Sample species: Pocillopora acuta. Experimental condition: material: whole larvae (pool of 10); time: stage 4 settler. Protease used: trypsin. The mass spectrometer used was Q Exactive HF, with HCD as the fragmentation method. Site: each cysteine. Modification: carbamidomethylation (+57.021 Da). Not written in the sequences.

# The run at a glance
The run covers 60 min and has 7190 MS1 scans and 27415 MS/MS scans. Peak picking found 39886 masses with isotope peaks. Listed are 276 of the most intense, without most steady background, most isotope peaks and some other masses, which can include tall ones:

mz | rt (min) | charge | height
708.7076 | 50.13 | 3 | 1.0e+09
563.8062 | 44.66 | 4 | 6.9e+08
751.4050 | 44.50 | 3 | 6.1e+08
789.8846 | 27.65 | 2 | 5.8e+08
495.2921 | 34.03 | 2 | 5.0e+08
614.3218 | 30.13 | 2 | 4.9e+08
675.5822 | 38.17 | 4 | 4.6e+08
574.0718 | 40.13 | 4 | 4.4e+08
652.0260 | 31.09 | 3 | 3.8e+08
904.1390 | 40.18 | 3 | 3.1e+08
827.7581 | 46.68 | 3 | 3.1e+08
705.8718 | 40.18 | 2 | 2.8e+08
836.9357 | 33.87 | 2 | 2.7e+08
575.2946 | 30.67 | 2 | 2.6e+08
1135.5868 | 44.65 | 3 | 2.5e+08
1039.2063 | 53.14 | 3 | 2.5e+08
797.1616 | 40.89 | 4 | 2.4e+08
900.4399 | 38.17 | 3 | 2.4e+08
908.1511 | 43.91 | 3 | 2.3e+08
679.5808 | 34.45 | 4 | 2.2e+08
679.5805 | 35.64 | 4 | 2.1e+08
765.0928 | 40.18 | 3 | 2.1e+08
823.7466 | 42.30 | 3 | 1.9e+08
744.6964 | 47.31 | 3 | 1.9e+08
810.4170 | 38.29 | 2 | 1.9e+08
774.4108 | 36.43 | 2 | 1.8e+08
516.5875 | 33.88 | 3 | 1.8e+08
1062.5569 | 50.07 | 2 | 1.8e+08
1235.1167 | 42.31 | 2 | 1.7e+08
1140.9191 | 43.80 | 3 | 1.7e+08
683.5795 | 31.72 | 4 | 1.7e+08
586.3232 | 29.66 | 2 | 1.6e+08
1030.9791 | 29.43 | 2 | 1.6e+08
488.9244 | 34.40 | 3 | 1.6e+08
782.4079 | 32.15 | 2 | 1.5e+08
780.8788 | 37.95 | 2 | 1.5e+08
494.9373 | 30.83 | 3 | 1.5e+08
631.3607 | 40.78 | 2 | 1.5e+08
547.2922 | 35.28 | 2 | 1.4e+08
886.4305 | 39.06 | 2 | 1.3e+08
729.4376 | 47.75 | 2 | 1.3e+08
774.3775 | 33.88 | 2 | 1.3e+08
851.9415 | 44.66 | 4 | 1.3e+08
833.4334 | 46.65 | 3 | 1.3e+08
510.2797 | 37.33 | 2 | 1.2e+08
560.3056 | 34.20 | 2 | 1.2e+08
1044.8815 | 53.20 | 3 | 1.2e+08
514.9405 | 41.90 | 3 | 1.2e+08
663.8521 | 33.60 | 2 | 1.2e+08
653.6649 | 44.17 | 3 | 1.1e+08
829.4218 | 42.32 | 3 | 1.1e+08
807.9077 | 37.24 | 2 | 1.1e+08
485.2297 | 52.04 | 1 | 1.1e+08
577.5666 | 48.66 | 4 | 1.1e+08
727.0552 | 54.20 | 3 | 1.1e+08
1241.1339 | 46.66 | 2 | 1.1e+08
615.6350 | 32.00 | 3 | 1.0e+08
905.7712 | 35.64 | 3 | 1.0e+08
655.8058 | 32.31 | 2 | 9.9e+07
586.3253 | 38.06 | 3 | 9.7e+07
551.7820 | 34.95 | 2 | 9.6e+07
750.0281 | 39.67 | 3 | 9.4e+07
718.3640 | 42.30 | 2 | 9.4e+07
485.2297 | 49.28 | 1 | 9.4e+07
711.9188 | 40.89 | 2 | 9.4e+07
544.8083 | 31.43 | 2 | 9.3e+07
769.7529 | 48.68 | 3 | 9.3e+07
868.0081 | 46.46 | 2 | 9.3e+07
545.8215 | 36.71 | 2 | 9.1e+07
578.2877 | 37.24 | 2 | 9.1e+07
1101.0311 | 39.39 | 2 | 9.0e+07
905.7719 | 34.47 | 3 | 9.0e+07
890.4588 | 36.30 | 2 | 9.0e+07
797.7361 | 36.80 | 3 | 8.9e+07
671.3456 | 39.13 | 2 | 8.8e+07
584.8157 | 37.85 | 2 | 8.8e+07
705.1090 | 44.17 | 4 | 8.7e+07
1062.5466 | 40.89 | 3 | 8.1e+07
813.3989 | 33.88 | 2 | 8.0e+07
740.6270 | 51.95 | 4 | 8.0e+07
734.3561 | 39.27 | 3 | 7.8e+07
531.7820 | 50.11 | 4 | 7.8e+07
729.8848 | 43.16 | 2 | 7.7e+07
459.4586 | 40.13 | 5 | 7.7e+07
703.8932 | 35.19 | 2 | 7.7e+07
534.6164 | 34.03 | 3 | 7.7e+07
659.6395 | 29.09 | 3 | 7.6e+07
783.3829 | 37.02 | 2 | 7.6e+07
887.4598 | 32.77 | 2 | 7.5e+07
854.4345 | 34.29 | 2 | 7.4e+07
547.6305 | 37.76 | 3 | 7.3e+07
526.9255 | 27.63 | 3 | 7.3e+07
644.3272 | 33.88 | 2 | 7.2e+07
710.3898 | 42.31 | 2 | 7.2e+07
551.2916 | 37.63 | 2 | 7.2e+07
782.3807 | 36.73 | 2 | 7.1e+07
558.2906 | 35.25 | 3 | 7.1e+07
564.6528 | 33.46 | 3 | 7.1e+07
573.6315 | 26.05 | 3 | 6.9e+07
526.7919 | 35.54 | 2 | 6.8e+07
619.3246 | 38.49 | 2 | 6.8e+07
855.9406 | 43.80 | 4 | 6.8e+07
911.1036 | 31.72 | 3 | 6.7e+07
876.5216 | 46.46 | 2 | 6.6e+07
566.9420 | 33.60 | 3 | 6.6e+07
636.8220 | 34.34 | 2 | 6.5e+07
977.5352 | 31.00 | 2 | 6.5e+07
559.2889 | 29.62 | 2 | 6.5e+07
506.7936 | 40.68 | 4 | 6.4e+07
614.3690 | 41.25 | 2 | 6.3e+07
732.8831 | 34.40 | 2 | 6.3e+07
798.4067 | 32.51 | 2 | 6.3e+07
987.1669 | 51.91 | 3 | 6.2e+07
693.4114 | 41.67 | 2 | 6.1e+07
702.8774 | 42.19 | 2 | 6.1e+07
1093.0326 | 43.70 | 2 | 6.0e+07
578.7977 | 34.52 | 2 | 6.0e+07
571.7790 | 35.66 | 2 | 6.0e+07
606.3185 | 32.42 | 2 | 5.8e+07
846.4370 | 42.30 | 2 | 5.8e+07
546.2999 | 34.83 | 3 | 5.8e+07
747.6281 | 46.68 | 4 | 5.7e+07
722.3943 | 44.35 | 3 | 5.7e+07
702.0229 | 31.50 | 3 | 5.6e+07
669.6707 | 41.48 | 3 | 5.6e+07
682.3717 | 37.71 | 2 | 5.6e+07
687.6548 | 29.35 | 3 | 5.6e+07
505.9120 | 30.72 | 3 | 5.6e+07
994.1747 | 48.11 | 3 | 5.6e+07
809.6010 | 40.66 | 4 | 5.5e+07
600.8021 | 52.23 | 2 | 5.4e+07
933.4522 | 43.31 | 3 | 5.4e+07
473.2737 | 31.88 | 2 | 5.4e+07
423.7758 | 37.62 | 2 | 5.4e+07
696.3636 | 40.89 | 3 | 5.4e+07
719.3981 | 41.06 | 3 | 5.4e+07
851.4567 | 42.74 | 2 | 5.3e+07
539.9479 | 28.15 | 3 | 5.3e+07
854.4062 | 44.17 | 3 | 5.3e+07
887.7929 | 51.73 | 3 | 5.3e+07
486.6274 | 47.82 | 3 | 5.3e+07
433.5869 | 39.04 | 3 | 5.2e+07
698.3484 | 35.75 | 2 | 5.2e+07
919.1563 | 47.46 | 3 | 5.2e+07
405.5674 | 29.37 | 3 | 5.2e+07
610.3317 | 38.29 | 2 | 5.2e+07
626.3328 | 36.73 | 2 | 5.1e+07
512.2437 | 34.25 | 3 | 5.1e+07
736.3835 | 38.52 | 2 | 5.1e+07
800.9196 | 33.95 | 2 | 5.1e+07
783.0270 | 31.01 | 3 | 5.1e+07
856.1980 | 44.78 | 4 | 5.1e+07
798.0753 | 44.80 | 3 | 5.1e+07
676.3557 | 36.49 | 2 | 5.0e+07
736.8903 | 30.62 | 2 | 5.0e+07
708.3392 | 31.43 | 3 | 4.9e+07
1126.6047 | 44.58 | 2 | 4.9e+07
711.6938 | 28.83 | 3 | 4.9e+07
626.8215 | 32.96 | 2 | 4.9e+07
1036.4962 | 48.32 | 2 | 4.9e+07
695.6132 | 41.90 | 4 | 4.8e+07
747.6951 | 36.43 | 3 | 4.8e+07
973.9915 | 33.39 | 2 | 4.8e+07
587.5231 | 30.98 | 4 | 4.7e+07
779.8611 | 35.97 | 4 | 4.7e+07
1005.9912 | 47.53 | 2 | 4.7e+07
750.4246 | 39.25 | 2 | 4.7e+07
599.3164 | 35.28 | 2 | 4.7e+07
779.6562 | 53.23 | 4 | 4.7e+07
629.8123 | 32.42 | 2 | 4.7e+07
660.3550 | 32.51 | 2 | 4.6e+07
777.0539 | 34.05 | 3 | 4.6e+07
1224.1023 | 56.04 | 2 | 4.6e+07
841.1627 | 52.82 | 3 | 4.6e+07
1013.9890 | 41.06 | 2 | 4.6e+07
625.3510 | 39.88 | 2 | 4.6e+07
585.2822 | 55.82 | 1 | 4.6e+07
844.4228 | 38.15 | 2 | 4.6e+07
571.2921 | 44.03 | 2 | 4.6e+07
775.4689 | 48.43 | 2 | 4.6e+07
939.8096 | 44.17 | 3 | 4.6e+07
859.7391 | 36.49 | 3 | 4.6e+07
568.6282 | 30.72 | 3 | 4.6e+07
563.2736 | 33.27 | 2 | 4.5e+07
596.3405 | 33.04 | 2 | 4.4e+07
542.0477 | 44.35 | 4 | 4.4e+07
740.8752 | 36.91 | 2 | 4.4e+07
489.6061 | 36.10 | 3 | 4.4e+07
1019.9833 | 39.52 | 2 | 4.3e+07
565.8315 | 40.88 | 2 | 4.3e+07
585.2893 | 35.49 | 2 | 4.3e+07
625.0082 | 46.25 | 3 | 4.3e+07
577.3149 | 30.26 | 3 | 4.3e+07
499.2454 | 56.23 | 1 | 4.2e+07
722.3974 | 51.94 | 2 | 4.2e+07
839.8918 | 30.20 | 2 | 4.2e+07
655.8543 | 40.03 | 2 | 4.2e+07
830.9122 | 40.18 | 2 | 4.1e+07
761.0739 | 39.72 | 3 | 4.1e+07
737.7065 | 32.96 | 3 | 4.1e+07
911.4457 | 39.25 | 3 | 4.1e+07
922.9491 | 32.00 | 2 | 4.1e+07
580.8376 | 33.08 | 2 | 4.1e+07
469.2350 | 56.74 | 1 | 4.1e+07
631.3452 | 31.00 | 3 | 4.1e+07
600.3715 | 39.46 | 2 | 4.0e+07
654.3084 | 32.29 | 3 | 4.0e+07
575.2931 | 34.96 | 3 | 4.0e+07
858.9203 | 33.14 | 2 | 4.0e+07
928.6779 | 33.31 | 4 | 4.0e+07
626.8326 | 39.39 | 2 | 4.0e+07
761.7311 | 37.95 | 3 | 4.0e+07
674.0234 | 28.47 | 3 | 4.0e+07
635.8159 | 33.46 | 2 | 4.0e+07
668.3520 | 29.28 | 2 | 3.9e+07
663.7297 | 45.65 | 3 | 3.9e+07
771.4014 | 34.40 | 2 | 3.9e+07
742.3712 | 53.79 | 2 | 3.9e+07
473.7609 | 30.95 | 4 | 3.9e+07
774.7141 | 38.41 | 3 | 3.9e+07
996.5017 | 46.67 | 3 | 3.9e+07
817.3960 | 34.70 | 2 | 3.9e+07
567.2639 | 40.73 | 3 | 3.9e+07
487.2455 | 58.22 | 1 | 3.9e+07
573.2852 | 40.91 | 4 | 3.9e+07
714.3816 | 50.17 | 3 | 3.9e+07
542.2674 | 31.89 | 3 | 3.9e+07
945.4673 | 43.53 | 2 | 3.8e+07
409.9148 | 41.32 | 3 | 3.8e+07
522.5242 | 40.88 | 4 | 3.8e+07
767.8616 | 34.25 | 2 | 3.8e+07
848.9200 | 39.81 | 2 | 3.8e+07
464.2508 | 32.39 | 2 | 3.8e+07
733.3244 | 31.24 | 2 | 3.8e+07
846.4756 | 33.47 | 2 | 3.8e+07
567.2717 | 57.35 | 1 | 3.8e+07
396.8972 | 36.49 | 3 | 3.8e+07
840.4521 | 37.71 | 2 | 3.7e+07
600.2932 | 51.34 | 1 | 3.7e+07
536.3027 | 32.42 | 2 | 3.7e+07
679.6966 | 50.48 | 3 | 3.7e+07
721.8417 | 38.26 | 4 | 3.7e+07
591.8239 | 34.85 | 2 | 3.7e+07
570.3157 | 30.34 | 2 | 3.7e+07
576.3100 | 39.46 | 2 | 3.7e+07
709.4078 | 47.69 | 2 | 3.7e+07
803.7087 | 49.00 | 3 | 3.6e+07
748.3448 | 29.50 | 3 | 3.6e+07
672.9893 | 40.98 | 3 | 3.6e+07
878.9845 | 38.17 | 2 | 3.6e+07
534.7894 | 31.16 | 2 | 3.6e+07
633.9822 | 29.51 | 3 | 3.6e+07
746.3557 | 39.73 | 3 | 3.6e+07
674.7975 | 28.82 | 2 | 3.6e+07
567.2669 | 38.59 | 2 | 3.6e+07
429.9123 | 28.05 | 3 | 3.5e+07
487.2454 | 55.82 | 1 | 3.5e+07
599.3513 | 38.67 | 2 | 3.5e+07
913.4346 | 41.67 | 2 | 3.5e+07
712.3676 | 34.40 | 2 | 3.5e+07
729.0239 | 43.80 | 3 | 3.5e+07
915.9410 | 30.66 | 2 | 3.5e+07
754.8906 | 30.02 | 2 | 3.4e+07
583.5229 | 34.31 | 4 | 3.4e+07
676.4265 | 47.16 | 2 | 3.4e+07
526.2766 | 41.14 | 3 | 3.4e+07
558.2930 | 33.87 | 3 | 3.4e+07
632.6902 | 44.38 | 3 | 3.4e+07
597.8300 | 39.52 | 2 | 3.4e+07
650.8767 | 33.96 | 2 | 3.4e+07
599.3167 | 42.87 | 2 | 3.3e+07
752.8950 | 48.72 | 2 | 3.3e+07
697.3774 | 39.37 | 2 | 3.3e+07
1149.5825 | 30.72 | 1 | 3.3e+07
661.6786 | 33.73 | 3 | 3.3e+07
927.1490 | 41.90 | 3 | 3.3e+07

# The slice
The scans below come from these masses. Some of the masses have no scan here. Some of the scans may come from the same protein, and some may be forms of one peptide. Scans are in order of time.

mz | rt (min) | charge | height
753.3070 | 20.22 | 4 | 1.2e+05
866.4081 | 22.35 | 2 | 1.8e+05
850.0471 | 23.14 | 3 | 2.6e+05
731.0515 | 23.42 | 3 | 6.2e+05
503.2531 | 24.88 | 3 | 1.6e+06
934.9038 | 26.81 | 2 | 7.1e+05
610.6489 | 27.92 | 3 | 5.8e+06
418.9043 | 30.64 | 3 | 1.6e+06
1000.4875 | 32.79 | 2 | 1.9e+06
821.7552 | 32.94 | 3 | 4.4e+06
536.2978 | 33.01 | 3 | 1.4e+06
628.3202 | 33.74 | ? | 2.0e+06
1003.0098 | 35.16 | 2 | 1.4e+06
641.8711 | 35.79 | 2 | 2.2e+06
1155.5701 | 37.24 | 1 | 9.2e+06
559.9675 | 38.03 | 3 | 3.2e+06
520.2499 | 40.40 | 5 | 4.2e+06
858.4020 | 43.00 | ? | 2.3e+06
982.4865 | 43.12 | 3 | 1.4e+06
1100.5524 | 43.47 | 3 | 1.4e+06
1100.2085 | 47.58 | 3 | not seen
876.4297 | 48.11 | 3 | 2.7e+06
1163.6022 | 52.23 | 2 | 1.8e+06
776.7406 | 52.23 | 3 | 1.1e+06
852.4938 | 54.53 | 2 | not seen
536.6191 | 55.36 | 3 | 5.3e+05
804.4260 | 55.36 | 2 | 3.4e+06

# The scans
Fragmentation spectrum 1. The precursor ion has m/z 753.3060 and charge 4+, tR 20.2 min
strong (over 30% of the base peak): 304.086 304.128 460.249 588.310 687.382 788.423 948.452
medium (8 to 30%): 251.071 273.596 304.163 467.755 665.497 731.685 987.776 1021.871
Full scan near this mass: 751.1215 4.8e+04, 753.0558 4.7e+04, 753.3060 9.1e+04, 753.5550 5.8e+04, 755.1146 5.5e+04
Putative peptide: YCHCFNSCGKDQTEDGTCTVQGLDR at M+2
Certainty: tentative, 50%
Other candidates: YCHCFN(deam)SCGKDQTEDGTCTVQGLDR at M+1 (doubtful, 5%)
The extra dalton could be deamidation or an isotope peak.
Protein: Uncharacterized protein (pdam_00013932, A0A3M6U8G8, Pocillopora damicornis), if the peptide is right
What each peak is (first sequence):
460.249	y4
588.310	y5
687.382	y6
788.423	y7
948.452	y8
1021.871	b17-H2O++

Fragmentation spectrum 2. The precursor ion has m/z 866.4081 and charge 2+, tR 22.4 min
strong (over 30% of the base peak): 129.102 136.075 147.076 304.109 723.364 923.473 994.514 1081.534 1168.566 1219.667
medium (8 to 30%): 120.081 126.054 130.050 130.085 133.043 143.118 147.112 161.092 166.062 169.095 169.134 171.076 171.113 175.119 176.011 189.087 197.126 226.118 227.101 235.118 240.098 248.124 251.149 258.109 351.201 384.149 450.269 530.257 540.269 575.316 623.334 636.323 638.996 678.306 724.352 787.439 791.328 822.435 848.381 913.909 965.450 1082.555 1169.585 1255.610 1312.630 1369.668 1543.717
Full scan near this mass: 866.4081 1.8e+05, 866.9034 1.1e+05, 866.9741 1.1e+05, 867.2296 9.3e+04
Putative peptide: STSSGGSSSATVSGEVGFK
Certainty: confident, 99%
Protein: Uncharacterized protein (pdam_00013932, A0A3M6U8G8, Pocillopora damicornis)
What each peak is:
147.112	y1
351.201	y3
450.269	y4
723.364	y7
822.435	y8
923.473	y9
994.514	y10
1081.534	y11
1168.566	y12
1255.610	y13
1312.630	y14
1369.668	y15
1543.717	y17
189.087	b2
129.102	y1-H2O
130.085	y1-NH3
171.076	b2-H2O
258.109	b3-H2O
161.092	a2
248.124	a3
120.081	immonium F

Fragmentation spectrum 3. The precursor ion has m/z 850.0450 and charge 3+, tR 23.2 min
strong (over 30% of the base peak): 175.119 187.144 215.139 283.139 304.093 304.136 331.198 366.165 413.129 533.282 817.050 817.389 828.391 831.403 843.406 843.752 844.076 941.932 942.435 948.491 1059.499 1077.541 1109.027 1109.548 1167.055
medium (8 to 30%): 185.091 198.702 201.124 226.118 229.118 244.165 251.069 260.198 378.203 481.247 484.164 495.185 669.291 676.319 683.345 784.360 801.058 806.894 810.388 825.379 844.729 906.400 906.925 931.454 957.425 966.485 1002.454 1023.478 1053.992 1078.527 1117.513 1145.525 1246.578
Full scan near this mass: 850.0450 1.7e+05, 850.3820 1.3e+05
Putative peptide: no reliable match

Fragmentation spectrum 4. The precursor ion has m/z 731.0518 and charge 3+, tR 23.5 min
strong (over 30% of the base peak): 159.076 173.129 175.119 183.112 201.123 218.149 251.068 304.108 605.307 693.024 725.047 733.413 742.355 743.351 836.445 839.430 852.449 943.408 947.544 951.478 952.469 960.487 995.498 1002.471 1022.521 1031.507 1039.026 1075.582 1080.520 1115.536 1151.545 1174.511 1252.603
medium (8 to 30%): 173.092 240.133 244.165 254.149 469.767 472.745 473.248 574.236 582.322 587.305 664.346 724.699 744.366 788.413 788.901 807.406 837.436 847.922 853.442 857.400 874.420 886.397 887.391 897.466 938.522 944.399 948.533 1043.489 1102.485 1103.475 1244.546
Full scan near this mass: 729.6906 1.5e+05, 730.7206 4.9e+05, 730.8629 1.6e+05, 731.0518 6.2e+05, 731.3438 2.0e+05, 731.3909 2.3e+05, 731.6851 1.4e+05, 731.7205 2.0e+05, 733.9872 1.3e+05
Putative peptide: LSASQKEEEIQTLKEETVK at M+1
Certainty: fairly confident, 85%
Protein: CCHC NOA-type domain-containing protein (PMEA_00012063, A0AAU9WU05, Pocillopora meandrina)
What each peak is:
605.307	y5
733.413	y6
947.544	y8
1075.582	y9
788.413	y13++
852.449	y14++
995.498	y17++
1039.026	y18++
693.024	y18+++
201.123	b2
1002.471	b9
1115.536	b10
1022.521	b18++
587.305	y5-H2O
951.478	y16-NH3++
183.112	b2-H2O
254.149	b3-H2O
173.129	a2
244.165	a3
725.047	prec-NH3+++
Probably co-isolated: KPIQDKEVTAEDEQTFLAK/3 at m/z 730.71, with y2 218.149, b5 582.322, y7 836.445, b8 938.522, y9 1080.520, y10 1151.545, y11 1252.603

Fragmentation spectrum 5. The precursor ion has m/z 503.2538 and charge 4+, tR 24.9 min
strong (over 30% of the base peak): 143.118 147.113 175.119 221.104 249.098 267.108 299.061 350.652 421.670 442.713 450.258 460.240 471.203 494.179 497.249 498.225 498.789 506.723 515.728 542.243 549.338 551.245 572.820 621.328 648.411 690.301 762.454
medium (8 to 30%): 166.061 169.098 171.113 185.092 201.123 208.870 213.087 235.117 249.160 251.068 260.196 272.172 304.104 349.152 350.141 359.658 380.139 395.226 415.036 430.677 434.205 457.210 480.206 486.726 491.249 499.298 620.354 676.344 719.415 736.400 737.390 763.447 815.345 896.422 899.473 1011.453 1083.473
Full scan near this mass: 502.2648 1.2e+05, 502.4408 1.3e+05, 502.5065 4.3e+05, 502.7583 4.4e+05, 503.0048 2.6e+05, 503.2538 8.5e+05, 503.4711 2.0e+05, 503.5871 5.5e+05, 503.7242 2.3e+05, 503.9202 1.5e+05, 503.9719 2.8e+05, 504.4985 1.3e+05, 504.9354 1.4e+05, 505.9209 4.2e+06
Putative peptide: KDHADVSNQLYANYAIGK at M+3
Certainty: tentative, 40%
Protein: Vacuolar proton pump subunit B (PMEA_00009698, A0AAU9WR15, Pocillopora meandrina), if the peptide is right
What each peak is:
147.113	y1
736.400	y7
899.473	y8
434.205	b8++
498.225	b9++

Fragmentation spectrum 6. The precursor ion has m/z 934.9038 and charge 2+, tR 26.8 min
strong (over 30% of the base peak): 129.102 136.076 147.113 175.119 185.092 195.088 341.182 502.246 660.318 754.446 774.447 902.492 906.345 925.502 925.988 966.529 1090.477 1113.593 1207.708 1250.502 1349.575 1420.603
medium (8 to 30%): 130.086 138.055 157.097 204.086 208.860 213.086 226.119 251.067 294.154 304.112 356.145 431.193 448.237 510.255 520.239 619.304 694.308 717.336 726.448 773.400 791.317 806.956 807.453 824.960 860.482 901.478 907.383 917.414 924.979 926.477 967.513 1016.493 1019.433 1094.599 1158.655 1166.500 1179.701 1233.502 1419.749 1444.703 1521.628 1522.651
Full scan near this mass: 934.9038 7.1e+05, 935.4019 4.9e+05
Putative peptide: SPYTAVCAIDCEPEEK
Certainty: confident, 99%
Protein: Uncharacterized protein (pdam_00013932, A0A3M6U8G8, Pocillopora damicornis)
What each peak is:
147.113	y1
502.246	y4
791.317	y6
906.345	y7
1019.433	y8
1090.477	y9
1250.502	y10
1349.575	y11
1420.603	y12
1521.628	y13
185.092	b2
520.239	b5
619.304	b6
129.102	y1-H2O
130.086	y1-NH3
431.193	b4-H2O
157.097	a2
356.145	int. EPE
136.076	immonium Y

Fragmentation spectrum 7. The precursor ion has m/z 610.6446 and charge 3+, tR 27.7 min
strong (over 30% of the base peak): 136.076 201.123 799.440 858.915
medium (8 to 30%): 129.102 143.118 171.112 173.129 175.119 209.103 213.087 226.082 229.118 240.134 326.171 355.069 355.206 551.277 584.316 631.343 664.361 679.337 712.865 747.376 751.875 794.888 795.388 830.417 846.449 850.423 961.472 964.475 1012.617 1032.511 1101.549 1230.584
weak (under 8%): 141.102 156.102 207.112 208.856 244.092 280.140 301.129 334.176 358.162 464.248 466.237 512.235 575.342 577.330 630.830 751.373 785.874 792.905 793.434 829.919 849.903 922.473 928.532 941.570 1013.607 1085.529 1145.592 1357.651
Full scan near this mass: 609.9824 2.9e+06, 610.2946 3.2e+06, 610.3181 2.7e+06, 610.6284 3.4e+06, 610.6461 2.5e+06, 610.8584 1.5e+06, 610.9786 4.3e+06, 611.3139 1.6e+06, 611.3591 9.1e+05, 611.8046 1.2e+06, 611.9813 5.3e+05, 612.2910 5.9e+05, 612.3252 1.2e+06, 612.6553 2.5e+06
Putative peptide: IGASGTLEHNWSLSTTR
Certainty: confident, 99%
Protein: Uncharacterized protein (pdam_00013932, A0A3M6U8G8, Pocillopora damicornis)
What each peak is:
175.119	y1
464.248	y4
577.330	y5
664.361	y6
964.475	y8
1101.549	y9
551.277	y9++
1230.584	y10
751.373	y13++
794.888	y14++
830.417	y15++
858.915	y16++
171.112	b2
785.874	y14-H2O++
849.903	y16-H2O++
143.118	a2
751.875	y13++ isotope
795.388	y14++ isotope

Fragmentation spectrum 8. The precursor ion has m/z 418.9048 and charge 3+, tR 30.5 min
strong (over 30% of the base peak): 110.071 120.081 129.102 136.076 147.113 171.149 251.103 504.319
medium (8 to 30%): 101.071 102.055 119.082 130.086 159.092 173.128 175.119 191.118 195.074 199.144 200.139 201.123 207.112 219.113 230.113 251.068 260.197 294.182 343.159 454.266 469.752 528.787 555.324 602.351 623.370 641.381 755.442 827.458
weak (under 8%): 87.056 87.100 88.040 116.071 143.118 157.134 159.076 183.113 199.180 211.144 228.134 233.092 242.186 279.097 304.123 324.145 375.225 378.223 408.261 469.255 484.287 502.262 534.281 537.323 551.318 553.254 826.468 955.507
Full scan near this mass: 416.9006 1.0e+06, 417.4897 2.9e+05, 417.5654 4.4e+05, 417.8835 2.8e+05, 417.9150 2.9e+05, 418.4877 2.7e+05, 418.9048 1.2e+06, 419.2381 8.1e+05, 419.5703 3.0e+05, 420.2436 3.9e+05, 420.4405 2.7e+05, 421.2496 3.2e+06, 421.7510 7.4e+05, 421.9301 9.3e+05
Putative peptide: VVTQWHPLFK
Certainty: confident, 99%
Protein: C2 domain-containing protein (pdam_00004157, A0A3M6TWL1, Pocillopora damicornis)
What each peak is:
147.113	y1
294.182	y2
504.319	y4
641.381	y5
827.458	y6
955.507	y7
528.787	y8++
199.144	b2
129.102	y1-H2O
130.086	y1-NH3
469.752	y7-NH3++
171.149	a2
534.281	int. WHPL
553.254	int. TQWH
101.071	immonium Q
110.071	immonium H
120.081	immonium F
159.092	immonium W

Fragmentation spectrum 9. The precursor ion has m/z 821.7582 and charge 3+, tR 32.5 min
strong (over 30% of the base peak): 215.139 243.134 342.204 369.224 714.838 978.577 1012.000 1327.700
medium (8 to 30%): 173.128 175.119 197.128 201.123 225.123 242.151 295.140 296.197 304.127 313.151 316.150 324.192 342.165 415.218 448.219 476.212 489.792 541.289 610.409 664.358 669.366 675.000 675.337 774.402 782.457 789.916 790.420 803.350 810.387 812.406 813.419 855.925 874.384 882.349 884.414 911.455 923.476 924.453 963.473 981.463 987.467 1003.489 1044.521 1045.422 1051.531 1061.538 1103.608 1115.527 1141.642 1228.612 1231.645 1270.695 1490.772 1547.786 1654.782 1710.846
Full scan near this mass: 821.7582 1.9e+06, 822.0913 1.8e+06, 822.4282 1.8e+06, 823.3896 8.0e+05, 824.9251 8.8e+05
Putative peptide: ELVVPSQYGYGEYPVGDKIPPR
Certainty: confident, 99%
Protein: peptidylprolyl isomerase (PMEA_00033941, A0AAU9XYN6, Pocillopora meandrina)
What each peak is:
175.119	y1
369.224	y3
610.409	y5
782.457	y7
978.577	y9
489.792	y9++
1141.642	y10
1270.695	y11
1327.700	y12
664.358	y12++
1490.772	y13
1547.786	y14
774.402	y14++
1710.846	y15
855.925	y15++
963.473	y17++
1012.000	y18++
1061.538	y19++
243.134	b2
342.204	b3
911.455	y16-NH3++
1003.489	y18-NH3++
225.123	b2-H2O
324.192	b3-H2O
215.139	a2
197.128	int. VP
295.140	int. PSQ-H2O
296.197	int. VVP
313.151	int. PSQ
476.212	int. PSQY

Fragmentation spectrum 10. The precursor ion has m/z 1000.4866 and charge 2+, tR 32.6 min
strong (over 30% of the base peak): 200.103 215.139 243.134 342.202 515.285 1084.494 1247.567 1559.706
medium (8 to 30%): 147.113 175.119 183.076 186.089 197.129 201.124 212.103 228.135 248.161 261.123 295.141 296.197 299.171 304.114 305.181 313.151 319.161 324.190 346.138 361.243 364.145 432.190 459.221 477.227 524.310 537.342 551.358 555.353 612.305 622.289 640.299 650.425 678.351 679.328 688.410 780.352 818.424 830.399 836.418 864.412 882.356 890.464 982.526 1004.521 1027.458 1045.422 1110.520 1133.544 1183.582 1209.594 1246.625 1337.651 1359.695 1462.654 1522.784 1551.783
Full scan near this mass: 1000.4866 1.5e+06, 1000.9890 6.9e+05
Relative to scan 9, the neutral mass is about 463.29 Da lighter. Recurring here: scan 9's b2 and b3. Shifted by that mass: scan 9's y5 to 147.113 (y1 here), y7 to 319.161 (y3 here), y9 to 515.285 (y5 here), y10 to 678.351 (y6 here), y12 to 864.412 (y8 here).
Putative peptide: ELVVPSQYGYGEYPVGDK
Certainty: confident, 99%
Protein: peptidylprolyl isomerase (PMEA_00033941, A0AAU9XYN6, Pocillopora meandrina)
What each peak is:
147.113	y1
319.161	y3
515.285	y5
678.351	y6
864.412	y8
1027.458	y9
1084.494	y10
1247.567	y11
1462.654	y13
1559.706	y14
780.352	y14++
243.134	b2
342.202	b3
324.190	b3-H2O
215.139	a2
197.129	int. VP
261.123	int. YP
295.141	int. PSQ-H2O
296.197	int. VVP
313.151	int. PSQ

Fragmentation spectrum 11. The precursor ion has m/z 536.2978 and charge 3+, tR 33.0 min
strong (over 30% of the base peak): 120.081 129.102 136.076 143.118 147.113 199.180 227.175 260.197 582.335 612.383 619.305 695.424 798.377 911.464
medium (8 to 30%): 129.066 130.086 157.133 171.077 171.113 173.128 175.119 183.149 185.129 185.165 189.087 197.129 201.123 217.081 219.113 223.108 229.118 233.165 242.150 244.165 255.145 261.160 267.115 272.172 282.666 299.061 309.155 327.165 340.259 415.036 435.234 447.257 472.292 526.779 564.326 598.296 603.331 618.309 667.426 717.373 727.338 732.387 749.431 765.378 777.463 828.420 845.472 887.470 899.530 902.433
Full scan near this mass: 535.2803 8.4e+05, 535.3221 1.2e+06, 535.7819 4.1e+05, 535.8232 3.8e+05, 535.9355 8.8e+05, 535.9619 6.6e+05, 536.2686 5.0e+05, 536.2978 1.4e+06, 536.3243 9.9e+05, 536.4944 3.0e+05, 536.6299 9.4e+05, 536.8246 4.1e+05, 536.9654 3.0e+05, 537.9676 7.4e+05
Putative peptide: RIPQSILAEYYPR at M+1
Certainty: confident, 99%
Protein: Vacuolar proton pump subunit B (PMEA_00009698, A0AAU9WR15, Pocillopora meandrina)
What each peak is:
175.119	y1
272.172	y2
435.234	y3
598.296	y4
727.338	y5
798.377	y6
911.464	y7
582.335	b5
695.424	b6
255.145	y2-NH3
564.326	b5-H2O
282.666	b5-H2O++
667.426	a6
136.076	immonium Y

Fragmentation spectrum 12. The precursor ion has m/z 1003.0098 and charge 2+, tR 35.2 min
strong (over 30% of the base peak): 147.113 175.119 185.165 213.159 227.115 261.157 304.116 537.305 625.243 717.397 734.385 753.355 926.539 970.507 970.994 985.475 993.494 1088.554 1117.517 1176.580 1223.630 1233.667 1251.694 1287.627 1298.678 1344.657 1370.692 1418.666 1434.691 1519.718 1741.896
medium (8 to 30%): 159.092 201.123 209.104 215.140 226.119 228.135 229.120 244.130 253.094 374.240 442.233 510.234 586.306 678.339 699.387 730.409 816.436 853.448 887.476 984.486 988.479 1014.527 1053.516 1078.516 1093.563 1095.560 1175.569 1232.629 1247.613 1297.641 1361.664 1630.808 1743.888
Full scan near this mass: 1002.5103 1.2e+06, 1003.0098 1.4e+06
Putative peptide: LAIWTGN(deam)ASDQDANLSIGR at M+2
Certainty: tentative, 55%
Other candidates: PQDLPRIPRQSTNPDDR (doubtful, 5%)
Protein: Eukaryotic translation initiation factor 4E (PMEA_00000843, A0AAU9VKQ2, Pocillopora meandrina), if the peptide is right
What each peak is (first sequence):
175.119	y1
730.409	y7
1088.554	y10
1175.569	y11
1361.664	y13
1418.666	y14
1519.718	y15
993.494	prec-NH3++
159.092	immonium W
1176.580	y11 isotope

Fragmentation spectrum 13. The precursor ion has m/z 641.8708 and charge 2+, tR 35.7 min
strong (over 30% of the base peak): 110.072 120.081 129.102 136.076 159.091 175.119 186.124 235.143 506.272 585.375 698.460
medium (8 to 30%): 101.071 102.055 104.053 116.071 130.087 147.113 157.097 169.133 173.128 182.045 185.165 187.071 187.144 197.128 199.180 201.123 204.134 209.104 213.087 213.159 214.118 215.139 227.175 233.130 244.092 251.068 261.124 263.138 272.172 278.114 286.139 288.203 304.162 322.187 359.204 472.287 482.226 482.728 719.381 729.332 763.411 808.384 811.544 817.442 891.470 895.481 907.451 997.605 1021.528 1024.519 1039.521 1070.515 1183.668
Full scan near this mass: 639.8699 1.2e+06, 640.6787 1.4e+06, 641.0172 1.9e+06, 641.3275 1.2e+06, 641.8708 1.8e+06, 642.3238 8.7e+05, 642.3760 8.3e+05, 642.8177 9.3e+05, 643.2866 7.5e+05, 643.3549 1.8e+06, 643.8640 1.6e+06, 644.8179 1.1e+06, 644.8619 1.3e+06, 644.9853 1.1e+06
Putative peptide: VGEGEILLISPR
Certainty: confident, 99%
Protein: PNPLA domain-containing protein (pdam_00022480, A0A3M6T7P7, Pocillopora damicornis)
What each peak is:
175.119	y1
272.172	y2
359.204	y3
472.287	y4
585.375	y5
698.460	y6
811.544	y7
997.605	y9
1183.668	y11
157.097	b2
286.139	b3
129.102	a2
244.092	int. GEG
102.055	immonium E

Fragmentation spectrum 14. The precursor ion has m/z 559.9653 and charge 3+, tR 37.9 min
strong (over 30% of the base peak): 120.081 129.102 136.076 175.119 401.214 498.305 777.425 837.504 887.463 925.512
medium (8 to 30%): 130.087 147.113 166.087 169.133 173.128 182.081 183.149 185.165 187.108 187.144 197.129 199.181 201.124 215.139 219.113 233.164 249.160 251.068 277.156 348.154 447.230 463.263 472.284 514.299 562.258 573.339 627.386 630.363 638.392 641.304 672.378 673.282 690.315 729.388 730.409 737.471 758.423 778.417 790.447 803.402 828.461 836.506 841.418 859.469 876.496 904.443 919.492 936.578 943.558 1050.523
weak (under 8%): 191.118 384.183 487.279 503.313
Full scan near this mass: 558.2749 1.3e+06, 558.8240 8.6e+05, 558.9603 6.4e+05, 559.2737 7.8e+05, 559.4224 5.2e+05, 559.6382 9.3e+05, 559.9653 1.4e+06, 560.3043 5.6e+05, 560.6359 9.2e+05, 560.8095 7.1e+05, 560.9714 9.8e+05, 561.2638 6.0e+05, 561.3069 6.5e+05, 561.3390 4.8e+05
Putative peptide: FAEIVTLTLQDGSQR
Certainty: confident, 99%
Protein: Vacuolar proton pump subunit B (PMEA_00009698, A0AAU9WR15, Pocillopora meandrina)
What each peak is:
175.119	y1
447.230	y4
562.258	y5
690.315	y6
803.402	y7
904.443	y8
219.113	b2
348.154	b3
673.282	y6-NH3
191.118	a2
120.081	immonium F

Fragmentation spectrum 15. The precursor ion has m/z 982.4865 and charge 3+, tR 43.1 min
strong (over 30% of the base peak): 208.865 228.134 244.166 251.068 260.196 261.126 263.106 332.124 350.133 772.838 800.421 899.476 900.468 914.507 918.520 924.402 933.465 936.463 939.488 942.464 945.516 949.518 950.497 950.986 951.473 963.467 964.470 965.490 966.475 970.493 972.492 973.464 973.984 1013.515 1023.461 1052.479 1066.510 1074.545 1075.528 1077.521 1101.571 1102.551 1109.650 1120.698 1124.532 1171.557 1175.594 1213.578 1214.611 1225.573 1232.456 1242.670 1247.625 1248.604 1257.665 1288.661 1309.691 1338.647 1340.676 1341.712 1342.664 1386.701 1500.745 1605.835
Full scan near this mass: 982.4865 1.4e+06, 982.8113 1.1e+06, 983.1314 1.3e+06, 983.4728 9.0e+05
Putative peptide: unknown

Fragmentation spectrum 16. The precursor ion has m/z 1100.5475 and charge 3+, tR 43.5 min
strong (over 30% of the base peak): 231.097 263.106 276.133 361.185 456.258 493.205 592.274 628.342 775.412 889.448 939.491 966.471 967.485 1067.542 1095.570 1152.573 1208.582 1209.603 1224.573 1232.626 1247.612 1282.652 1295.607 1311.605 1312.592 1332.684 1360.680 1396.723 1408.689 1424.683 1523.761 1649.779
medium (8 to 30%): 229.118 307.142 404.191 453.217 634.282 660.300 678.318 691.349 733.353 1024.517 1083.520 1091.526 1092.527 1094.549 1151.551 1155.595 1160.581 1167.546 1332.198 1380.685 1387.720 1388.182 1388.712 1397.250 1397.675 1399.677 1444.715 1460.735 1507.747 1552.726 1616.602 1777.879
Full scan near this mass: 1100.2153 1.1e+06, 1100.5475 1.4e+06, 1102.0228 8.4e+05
Putative peptide: TEFQQVTSEISIGVKPGDEVSVFQVVGECK at M+3
Certainty: confident, 98%
Protein: Uncharacterized protein (pdam_00013932, A0A3M6U8G8, Pocillopora damicornis)
What each peak is:
307.142	y2
493.205	y4
592.274	y5
691.349	y6
966.471	y8
1152.573	y10
1380.685	y12
1552.726	y14
1649.779	y15
1777.879	y16
889.448	y16++
967.485	y18++
1067.542	y20++
1282.652	y24++
1332.198	y25++
231.097	b2
634.282	b5
733.353	b6
1387.720	y26-NH3++
404.191	int. FQQ

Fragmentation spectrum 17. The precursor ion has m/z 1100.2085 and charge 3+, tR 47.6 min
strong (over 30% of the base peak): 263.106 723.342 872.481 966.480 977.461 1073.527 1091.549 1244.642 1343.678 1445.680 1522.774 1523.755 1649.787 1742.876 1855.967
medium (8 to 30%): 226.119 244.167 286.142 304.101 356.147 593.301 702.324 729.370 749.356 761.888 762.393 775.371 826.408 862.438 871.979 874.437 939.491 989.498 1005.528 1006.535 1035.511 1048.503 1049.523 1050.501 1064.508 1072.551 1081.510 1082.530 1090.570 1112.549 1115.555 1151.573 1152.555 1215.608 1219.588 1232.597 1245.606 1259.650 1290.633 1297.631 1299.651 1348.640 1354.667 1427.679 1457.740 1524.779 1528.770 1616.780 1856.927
Putative peptide: TEFQQVTSEISIGVEPGDEVSVFQVVGECK at M+1
Certainty: tentative, 50%
Protein: Uncharacterized protein (pdam_00013932, A0A3M6U8G8, Pocillopora damicornis), if the peptide is right
What each peak is:
966.480	y8
1152.555	y10
1649.787	y15
1232.597	y23++
1048.503	y9-NH3
1115.555	y21-H2O++

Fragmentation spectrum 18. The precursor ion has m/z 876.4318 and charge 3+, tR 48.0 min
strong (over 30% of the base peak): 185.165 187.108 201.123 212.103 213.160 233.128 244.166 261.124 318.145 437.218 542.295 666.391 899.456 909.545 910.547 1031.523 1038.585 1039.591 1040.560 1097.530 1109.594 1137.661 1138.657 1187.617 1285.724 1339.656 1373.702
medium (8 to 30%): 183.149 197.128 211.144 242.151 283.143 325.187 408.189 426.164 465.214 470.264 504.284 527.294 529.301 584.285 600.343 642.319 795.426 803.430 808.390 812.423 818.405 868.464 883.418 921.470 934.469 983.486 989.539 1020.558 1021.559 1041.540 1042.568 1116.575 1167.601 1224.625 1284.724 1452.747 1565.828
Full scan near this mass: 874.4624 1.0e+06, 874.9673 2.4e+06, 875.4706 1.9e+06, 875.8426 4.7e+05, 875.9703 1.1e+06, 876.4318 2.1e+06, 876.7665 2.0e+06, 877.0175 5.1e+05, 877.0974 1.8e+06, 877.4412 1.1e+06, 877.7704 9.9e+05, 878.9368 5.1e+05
Putative peptide: LVTSFDTVEDFWGVYNHIQAASK
Certainty: fairly confident, 90%
Protein: Eukaryotic translation initiation factor 4E (PMEA_00000843, A0AAU9VKQ2, Pocillopora meandrina)
What each peak is:
504.284	y5
868.464	y8
1031.523	y9
1187.617	y11
1373.702	y12
818.405	y14++
213.160	b2
600.343	y6-NH3
185.165	a2
Probably co-isolated: FGPYFVEPVIAGLDPK/2 at m/z 874.97, with y2 244.166, b4 465.214, y5 529.301, y9 909.545, y10 1038.585, y12 1284.724

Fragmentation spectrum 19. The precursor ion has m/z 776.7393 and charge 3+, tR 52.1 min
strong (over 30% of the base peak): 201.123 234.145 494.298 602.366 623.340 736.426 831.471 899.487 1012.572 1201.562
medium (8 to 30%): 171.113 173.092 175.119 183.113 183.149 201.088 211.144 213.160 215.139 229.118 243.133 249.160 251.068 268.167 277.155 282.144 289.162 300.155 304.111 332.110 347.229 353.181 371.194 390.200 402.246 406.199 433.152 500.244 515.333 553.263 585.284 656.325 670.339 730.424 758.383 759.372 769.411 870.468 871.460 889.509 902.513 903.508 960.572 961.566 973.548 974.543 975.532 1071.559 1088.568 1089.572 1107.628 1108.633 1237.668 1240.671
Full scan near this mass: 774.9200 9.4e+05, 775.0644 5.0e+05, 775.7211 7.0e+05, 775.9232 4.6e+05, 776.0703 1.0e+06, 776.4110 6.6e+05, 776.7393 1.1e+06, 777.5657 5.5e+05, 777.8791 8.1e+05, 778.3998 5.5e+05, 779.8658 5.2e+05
Putative peptide: AVVGEEALTSEDLLYLEFLSK at M+2
Certainty: confident, 99%
Protein: Vacuolar proton pump subunit B (PMEA_00009698, A0AAU9WR15, Pocillopora meandrina)
What each peak is:
234.145	y2
347.229	y3
494.298	y4
623.340	y5
736.426	y6
899.487	y7
1012.572	y8
1240.671	y10
871.460	y15++
171.113	b2
585.284	b6
656.325	b7
769.411	b8
870.468	b9
1201.562	b12
1108.633	y9-NH3
332.110	int. SED
390.200	int. LEF
406.199	int. YLE
553.263	int. YLEF

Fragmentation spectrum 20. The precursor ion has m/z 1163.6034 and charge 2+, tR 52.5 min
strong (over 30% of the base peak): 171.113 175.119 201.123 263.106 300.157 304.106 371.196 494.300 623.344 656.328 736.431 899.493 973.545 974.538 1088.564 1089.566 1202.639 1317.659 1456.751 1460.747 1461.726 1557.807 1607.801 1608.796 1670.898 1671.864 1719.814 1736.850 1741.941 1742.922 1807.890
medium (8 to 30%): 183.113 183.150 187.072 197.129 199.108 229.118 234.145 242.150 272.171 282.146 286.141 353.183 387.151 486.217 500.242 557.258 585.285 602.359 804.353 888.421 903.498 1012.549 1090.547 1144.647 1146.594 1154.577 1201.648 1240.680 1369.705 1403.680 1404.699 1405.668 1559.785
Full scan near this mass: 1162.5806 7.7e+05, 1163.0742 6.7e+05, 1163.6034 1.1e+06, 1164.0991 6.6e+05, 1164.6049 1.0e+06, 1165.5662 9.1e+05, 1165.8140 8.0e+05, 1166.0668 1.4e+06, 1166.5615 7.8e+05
Putative peptide: AVVGEEALTSEDLLYLEFLSK
Certainty: confident, 99%
Protein: Vacuolar proton pump subunit B (PMEA_00009698, A0AAU9WR15, Pocillopora meandrina)
What each peak is:
234.145	y2
494.300	y4
623.344	y5
736.431	y6
899.493	y7
1240.680	y10
1369.705	y11
1456.751	y12
1557.807	y13
1670.898	y14
1741.941	y15
171.113	b2
585.285	b6
656.328	b7
286.141	int. VGE
387.151	int. GEEA

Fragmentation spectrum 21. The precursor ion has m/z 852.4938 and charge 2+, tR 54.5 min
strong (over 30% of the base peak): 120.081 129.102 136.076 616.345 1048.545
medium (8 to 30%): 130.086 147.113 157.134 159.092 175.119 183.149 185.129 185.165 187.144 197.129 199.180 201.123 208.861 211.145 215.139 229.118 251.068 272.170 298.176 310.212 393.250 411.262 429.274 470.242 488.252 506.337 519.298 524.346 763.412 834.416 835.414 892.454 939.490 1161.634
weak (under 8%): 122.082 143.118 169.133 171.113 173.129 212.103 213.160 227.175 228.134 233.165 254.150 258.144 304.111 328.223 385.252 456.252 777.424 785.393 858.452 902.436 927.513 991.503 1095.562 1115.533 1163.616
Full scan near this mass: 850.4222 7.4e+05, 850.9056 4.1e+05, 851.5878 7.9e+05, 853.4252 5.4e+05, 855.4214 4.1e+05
Putative peptide: LTLTLLGVEFPPFQK at M+1
Certainty: confident, 99%
Protein: C2 domain-containing protein (pdam_00004157, A0A3M6TWL1, Pocillopora damicornis)
What each peak is:
147.113	y1
519.298	y4
616.345	y5
763.412	y6
892.454	y7
1048.545	y9
1161.634	y10
215.139	b2
328.223	b3
429.274	b4
129.102	y1-H2O
130.086	y1-NH3
258.144	y2-NH3
197.129	b2-H2O
310.212	b3-H2O
411.262	b4-H2O
524.346	b5-H2O
187.144	a2
143.118	int. LG-CO
171.113	int. LG
199.180	int. LL-CO
201.123	int. VE-CO
227.175	int. LL
229.118	int. VE
470.242	int. PPFQ
120.081	immonium F

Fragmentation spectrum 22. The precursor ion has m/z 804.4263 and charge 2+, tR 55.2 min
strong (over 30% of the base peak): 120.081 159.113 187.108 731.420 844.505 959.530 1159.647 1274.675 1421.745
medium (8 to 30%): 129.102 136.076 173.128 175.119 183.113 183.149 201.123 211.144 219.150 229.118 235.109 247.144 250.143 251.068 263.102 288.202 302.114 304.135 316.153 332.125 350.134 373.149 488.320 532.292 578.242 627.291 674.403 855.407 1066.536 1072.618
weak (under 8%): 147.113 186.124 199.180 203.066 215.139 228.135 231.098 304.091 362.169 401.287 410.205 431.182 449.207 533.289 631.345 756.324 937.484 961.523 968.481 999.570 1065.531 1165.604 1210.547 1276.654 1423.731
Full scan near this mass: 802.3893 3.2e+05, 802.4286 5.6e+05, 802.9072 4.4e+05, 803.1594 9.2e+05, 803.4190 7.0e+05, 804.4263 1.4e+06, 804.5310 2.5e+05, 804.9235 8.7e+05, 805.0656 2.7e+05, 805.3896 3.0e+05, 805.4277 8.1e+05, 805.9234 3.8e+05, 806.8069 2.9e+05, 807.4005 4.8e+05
Putative peptide: SVFDSLDIGWSLLR
Certainty: confident, 99%
Protein: Vacuolar proton pump subunit B (PMEA_00009698, A0AAU9WR15, Pocillopora meandrina)
What each peak is:
175.119	y1
288.202	y2
401.287	y3
488.320	y4
674.403	y5
731.420	y6
844.505	y7
959.530	y8
1072.618	y9
1159.647	y10
1274.675	y11
1421.745	y12
187.108	b2
449.207	b4
159.113	a2
173.128	int. SL-CO
183.113	int. SL-H2O
201.123	int. SL
203.066	int. DS
219.150	int. VF-CO
229.118	int. LD
235.109	int. FD-CO
247.144	int. VF
263.102	int. FD
332.125	int. FDS-H2O
350.134	int. FDS
362.169	int. VFD
120.081	immonium F

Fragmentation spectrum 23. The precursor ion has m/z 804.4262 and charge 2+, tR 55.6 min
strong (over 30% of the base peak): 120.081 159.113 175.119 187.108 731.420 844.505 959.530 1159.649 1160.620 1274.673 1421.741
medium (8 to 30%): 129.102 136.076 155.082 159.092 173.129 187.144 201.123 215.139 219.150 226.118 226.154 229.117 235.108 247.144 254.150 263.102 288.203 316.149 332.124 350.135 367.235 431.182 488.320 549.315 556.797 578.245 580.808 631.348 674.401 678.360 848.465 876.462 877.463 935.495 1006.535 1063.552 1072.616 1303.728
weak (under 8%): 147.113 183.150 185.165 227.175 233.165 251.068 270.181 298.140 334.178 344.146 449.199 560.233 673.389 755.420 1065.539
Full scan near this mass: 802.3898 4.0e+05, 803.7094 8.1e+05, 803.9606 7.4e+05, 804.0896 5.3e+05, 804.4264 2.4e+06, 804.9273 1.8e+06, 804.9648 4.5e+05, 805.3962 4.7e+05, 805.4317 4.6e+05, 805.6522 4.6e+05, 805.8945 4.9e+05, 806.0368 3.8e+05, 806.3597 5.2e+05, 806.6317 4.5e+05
Same precursor as scan 22 and at about the same time. The peaks in common include scan 22's y5, y6, y7, y8, y9, y10, y11 and y12.
Putative peptide: SVFDSLDIGWSLLR
Certainty: confident, 99%
Protein: Vacuolar proton pump subunit B (PMEA_00009698, A0AAU9WR15, Pocillopora meandrina)
What each peak is:
175.119	y1
288.203	y2
488.320	y4
674.401	y5
731.420	y6
844.505	y7
959.530	y8
1072.616	y9
1159.649	y10
1274.673	y11
1421.741	y12
187.108	b2
334.178	b3
449.199	b4
159.113	a2
173.129	int. SL-CO
201.123	int. SL
219.150	int. VF-CO
227.175	int. LL
229.117	int. LD
235.108	int. FD-CO
247.144	int. VF
263.102	int. FD
298.140	int. DSL-H2O
316.149	int. DSL
332.124	int. FDS-H2O
350.135	int. FDS
120.081	immonium F
159.092	immonium W

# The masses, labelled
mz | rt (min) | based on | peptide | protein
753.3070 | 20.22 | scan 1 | YCHCFNSCGKDQTEDGTCTVQGLDR at M+2 (uncertain) | Uncharacterized protein (A0A3M6U8G8), if the peptide is right
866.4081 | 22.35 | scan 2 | STSSGGSSSATVSGEVGFK | Uncharacterized protein (A0A3M6U8G8)
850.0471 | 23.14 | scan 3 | unlabelled | -
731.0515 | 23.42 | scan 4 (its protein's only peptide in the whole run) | LSASQKEEEIQTLKEETVK at M+1 | CCHC NOA-type domain-containing protein (A0AAU9WU05) (rests on one peptide)
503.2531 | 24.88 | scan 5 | KDHADVSNQLYANYAIGK at M+3 (only a guess) | Vacuolar proton pump subunit B (A0AAU9WR15), if the peptide is right
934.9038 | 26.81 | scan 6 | SPYTAVCAIDCEPEEK | Uncharacterized protein (A0A3M6U8G8)
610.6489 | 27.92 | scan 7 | IGASGTLEHNWSLSTTR | Uncharacterized protein (A0A3M6U8G8)
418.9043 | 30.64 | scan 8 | VVTQWHPLFK | C2 domain-containing protein (A0A3M6TWL1)
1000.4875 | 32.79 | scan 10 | ELVVPSQYGYGEYPVGDK | peptidylprolyl isomerase (A0AAU9XYN6)
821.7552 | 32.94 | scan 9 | ELVVPSQYGYGEYPVGDKIPPR | peptidylprolyl isomerase (A0AAU9XYN6)
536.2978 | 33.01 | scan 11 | RIPQSILAEYYPR at M+1 | Vacuolar proton pump subunit B (A0AAU9WR15)
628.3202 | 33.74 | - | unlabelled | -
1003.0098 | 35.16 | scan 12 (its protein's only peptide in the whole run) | LAIWTGN(deam)ASDQDANLSIGR at M+2 (uncertain) | Eukaryotic translation initiation factor 4E (A0AAU9VKQ2), if the peptide is right (rests on one peptide)
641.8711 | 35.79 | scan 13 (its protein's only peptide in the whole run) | VGEGEILLISPR | PNPLA domain-containing protein (A0A3M6T7P7) (rests on one peptide)
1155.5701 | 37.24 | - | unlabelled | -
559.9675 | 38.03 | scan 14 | FAEIVTLTLQDGSQR | Vacuolar proton pump subunit B (A0AAU9WR15)
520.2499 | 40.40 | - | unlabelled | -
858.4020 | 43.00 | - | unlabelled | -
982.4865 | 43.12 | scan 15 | unlabelled | -
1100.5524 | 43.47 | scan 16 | TEFQQVTSEISIGVKPGDEVSVFQVVGECK at M+3 | Uncharacterized protein (A0A3M6U8G8)
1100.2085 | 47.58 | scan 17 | TEFQQVTSEISIGVEPGDEVSVFQVVGECK at M+1 (uncertain) | Uncharacterized protein (A0A3M6U8G8), if the peptide is right
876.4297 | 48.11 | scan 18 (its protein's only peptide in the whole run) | LVTSFDTVEDFWGVYNHIQAASK | Eukaryotic translation initiation factor 4E (A0AAU9VKQ2) (rests on one peptide)
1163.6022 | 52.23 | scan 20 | AVVGEEALTSEDLLYLEFLSK | Vacuolar proton pump subunit B (A0AAU9WR15)
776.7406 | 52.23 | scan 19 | AVVGEEALTSEDLLYLEFLSK at M+2 | Vacuolar proton pump subunit B (A0AAU9WR15)
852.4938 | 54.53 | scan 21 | LTLTLLGVEFPPFQK at M+1 | C2 domain-containing protein (A0A3M6TWL1)
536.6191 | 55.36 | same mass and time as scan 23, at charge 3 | SVFDSLDIGWSLLR | Vacuolar proton pump subunit B (A0AAU9WR15)
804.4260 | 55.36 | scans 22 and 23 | SVFDSLDIGWSLLR | Vacuolar proton pump subunit B (A0AAU9WR15)

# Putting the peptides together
- Scans 2, 6, 7 and 16: 4 peptides of Uncharacterized protein (pdam_00013932, A0A3M6U8G8, Pocillopora damicornis). These scans cover residues 198-216, 225-241, 604-619 and 834-863 of its 1161 residues. Scans 1 and 17 may belong here too.
- Scans 8 and 21: 2 peptides of C2 domain-containing protein (pdam_00004157, A0A3M6TWL1, Pocillopora damicornis). These scans cover residues 153-167 and 410-419 of its 419 residues.
- Scans 9 and 10: 2 peptides of peptidylprolyl isomerase (PMEA_00033941, A0AAU9XYN6, Pocillopora meandrina). These scans cover residues 100-121 of its 212 residues.
- Scans 11, 14, 19, 20, 22 and 23: 4 peptides of Vacuolar proton pump subunit B (PMEA_00009698, A0AAU9WR15, Pocillopora meandrina). These scans cover residues 51-65, 476-496, 511-524 and 533-545 of its 552 residues. Scan 5 may belong here too.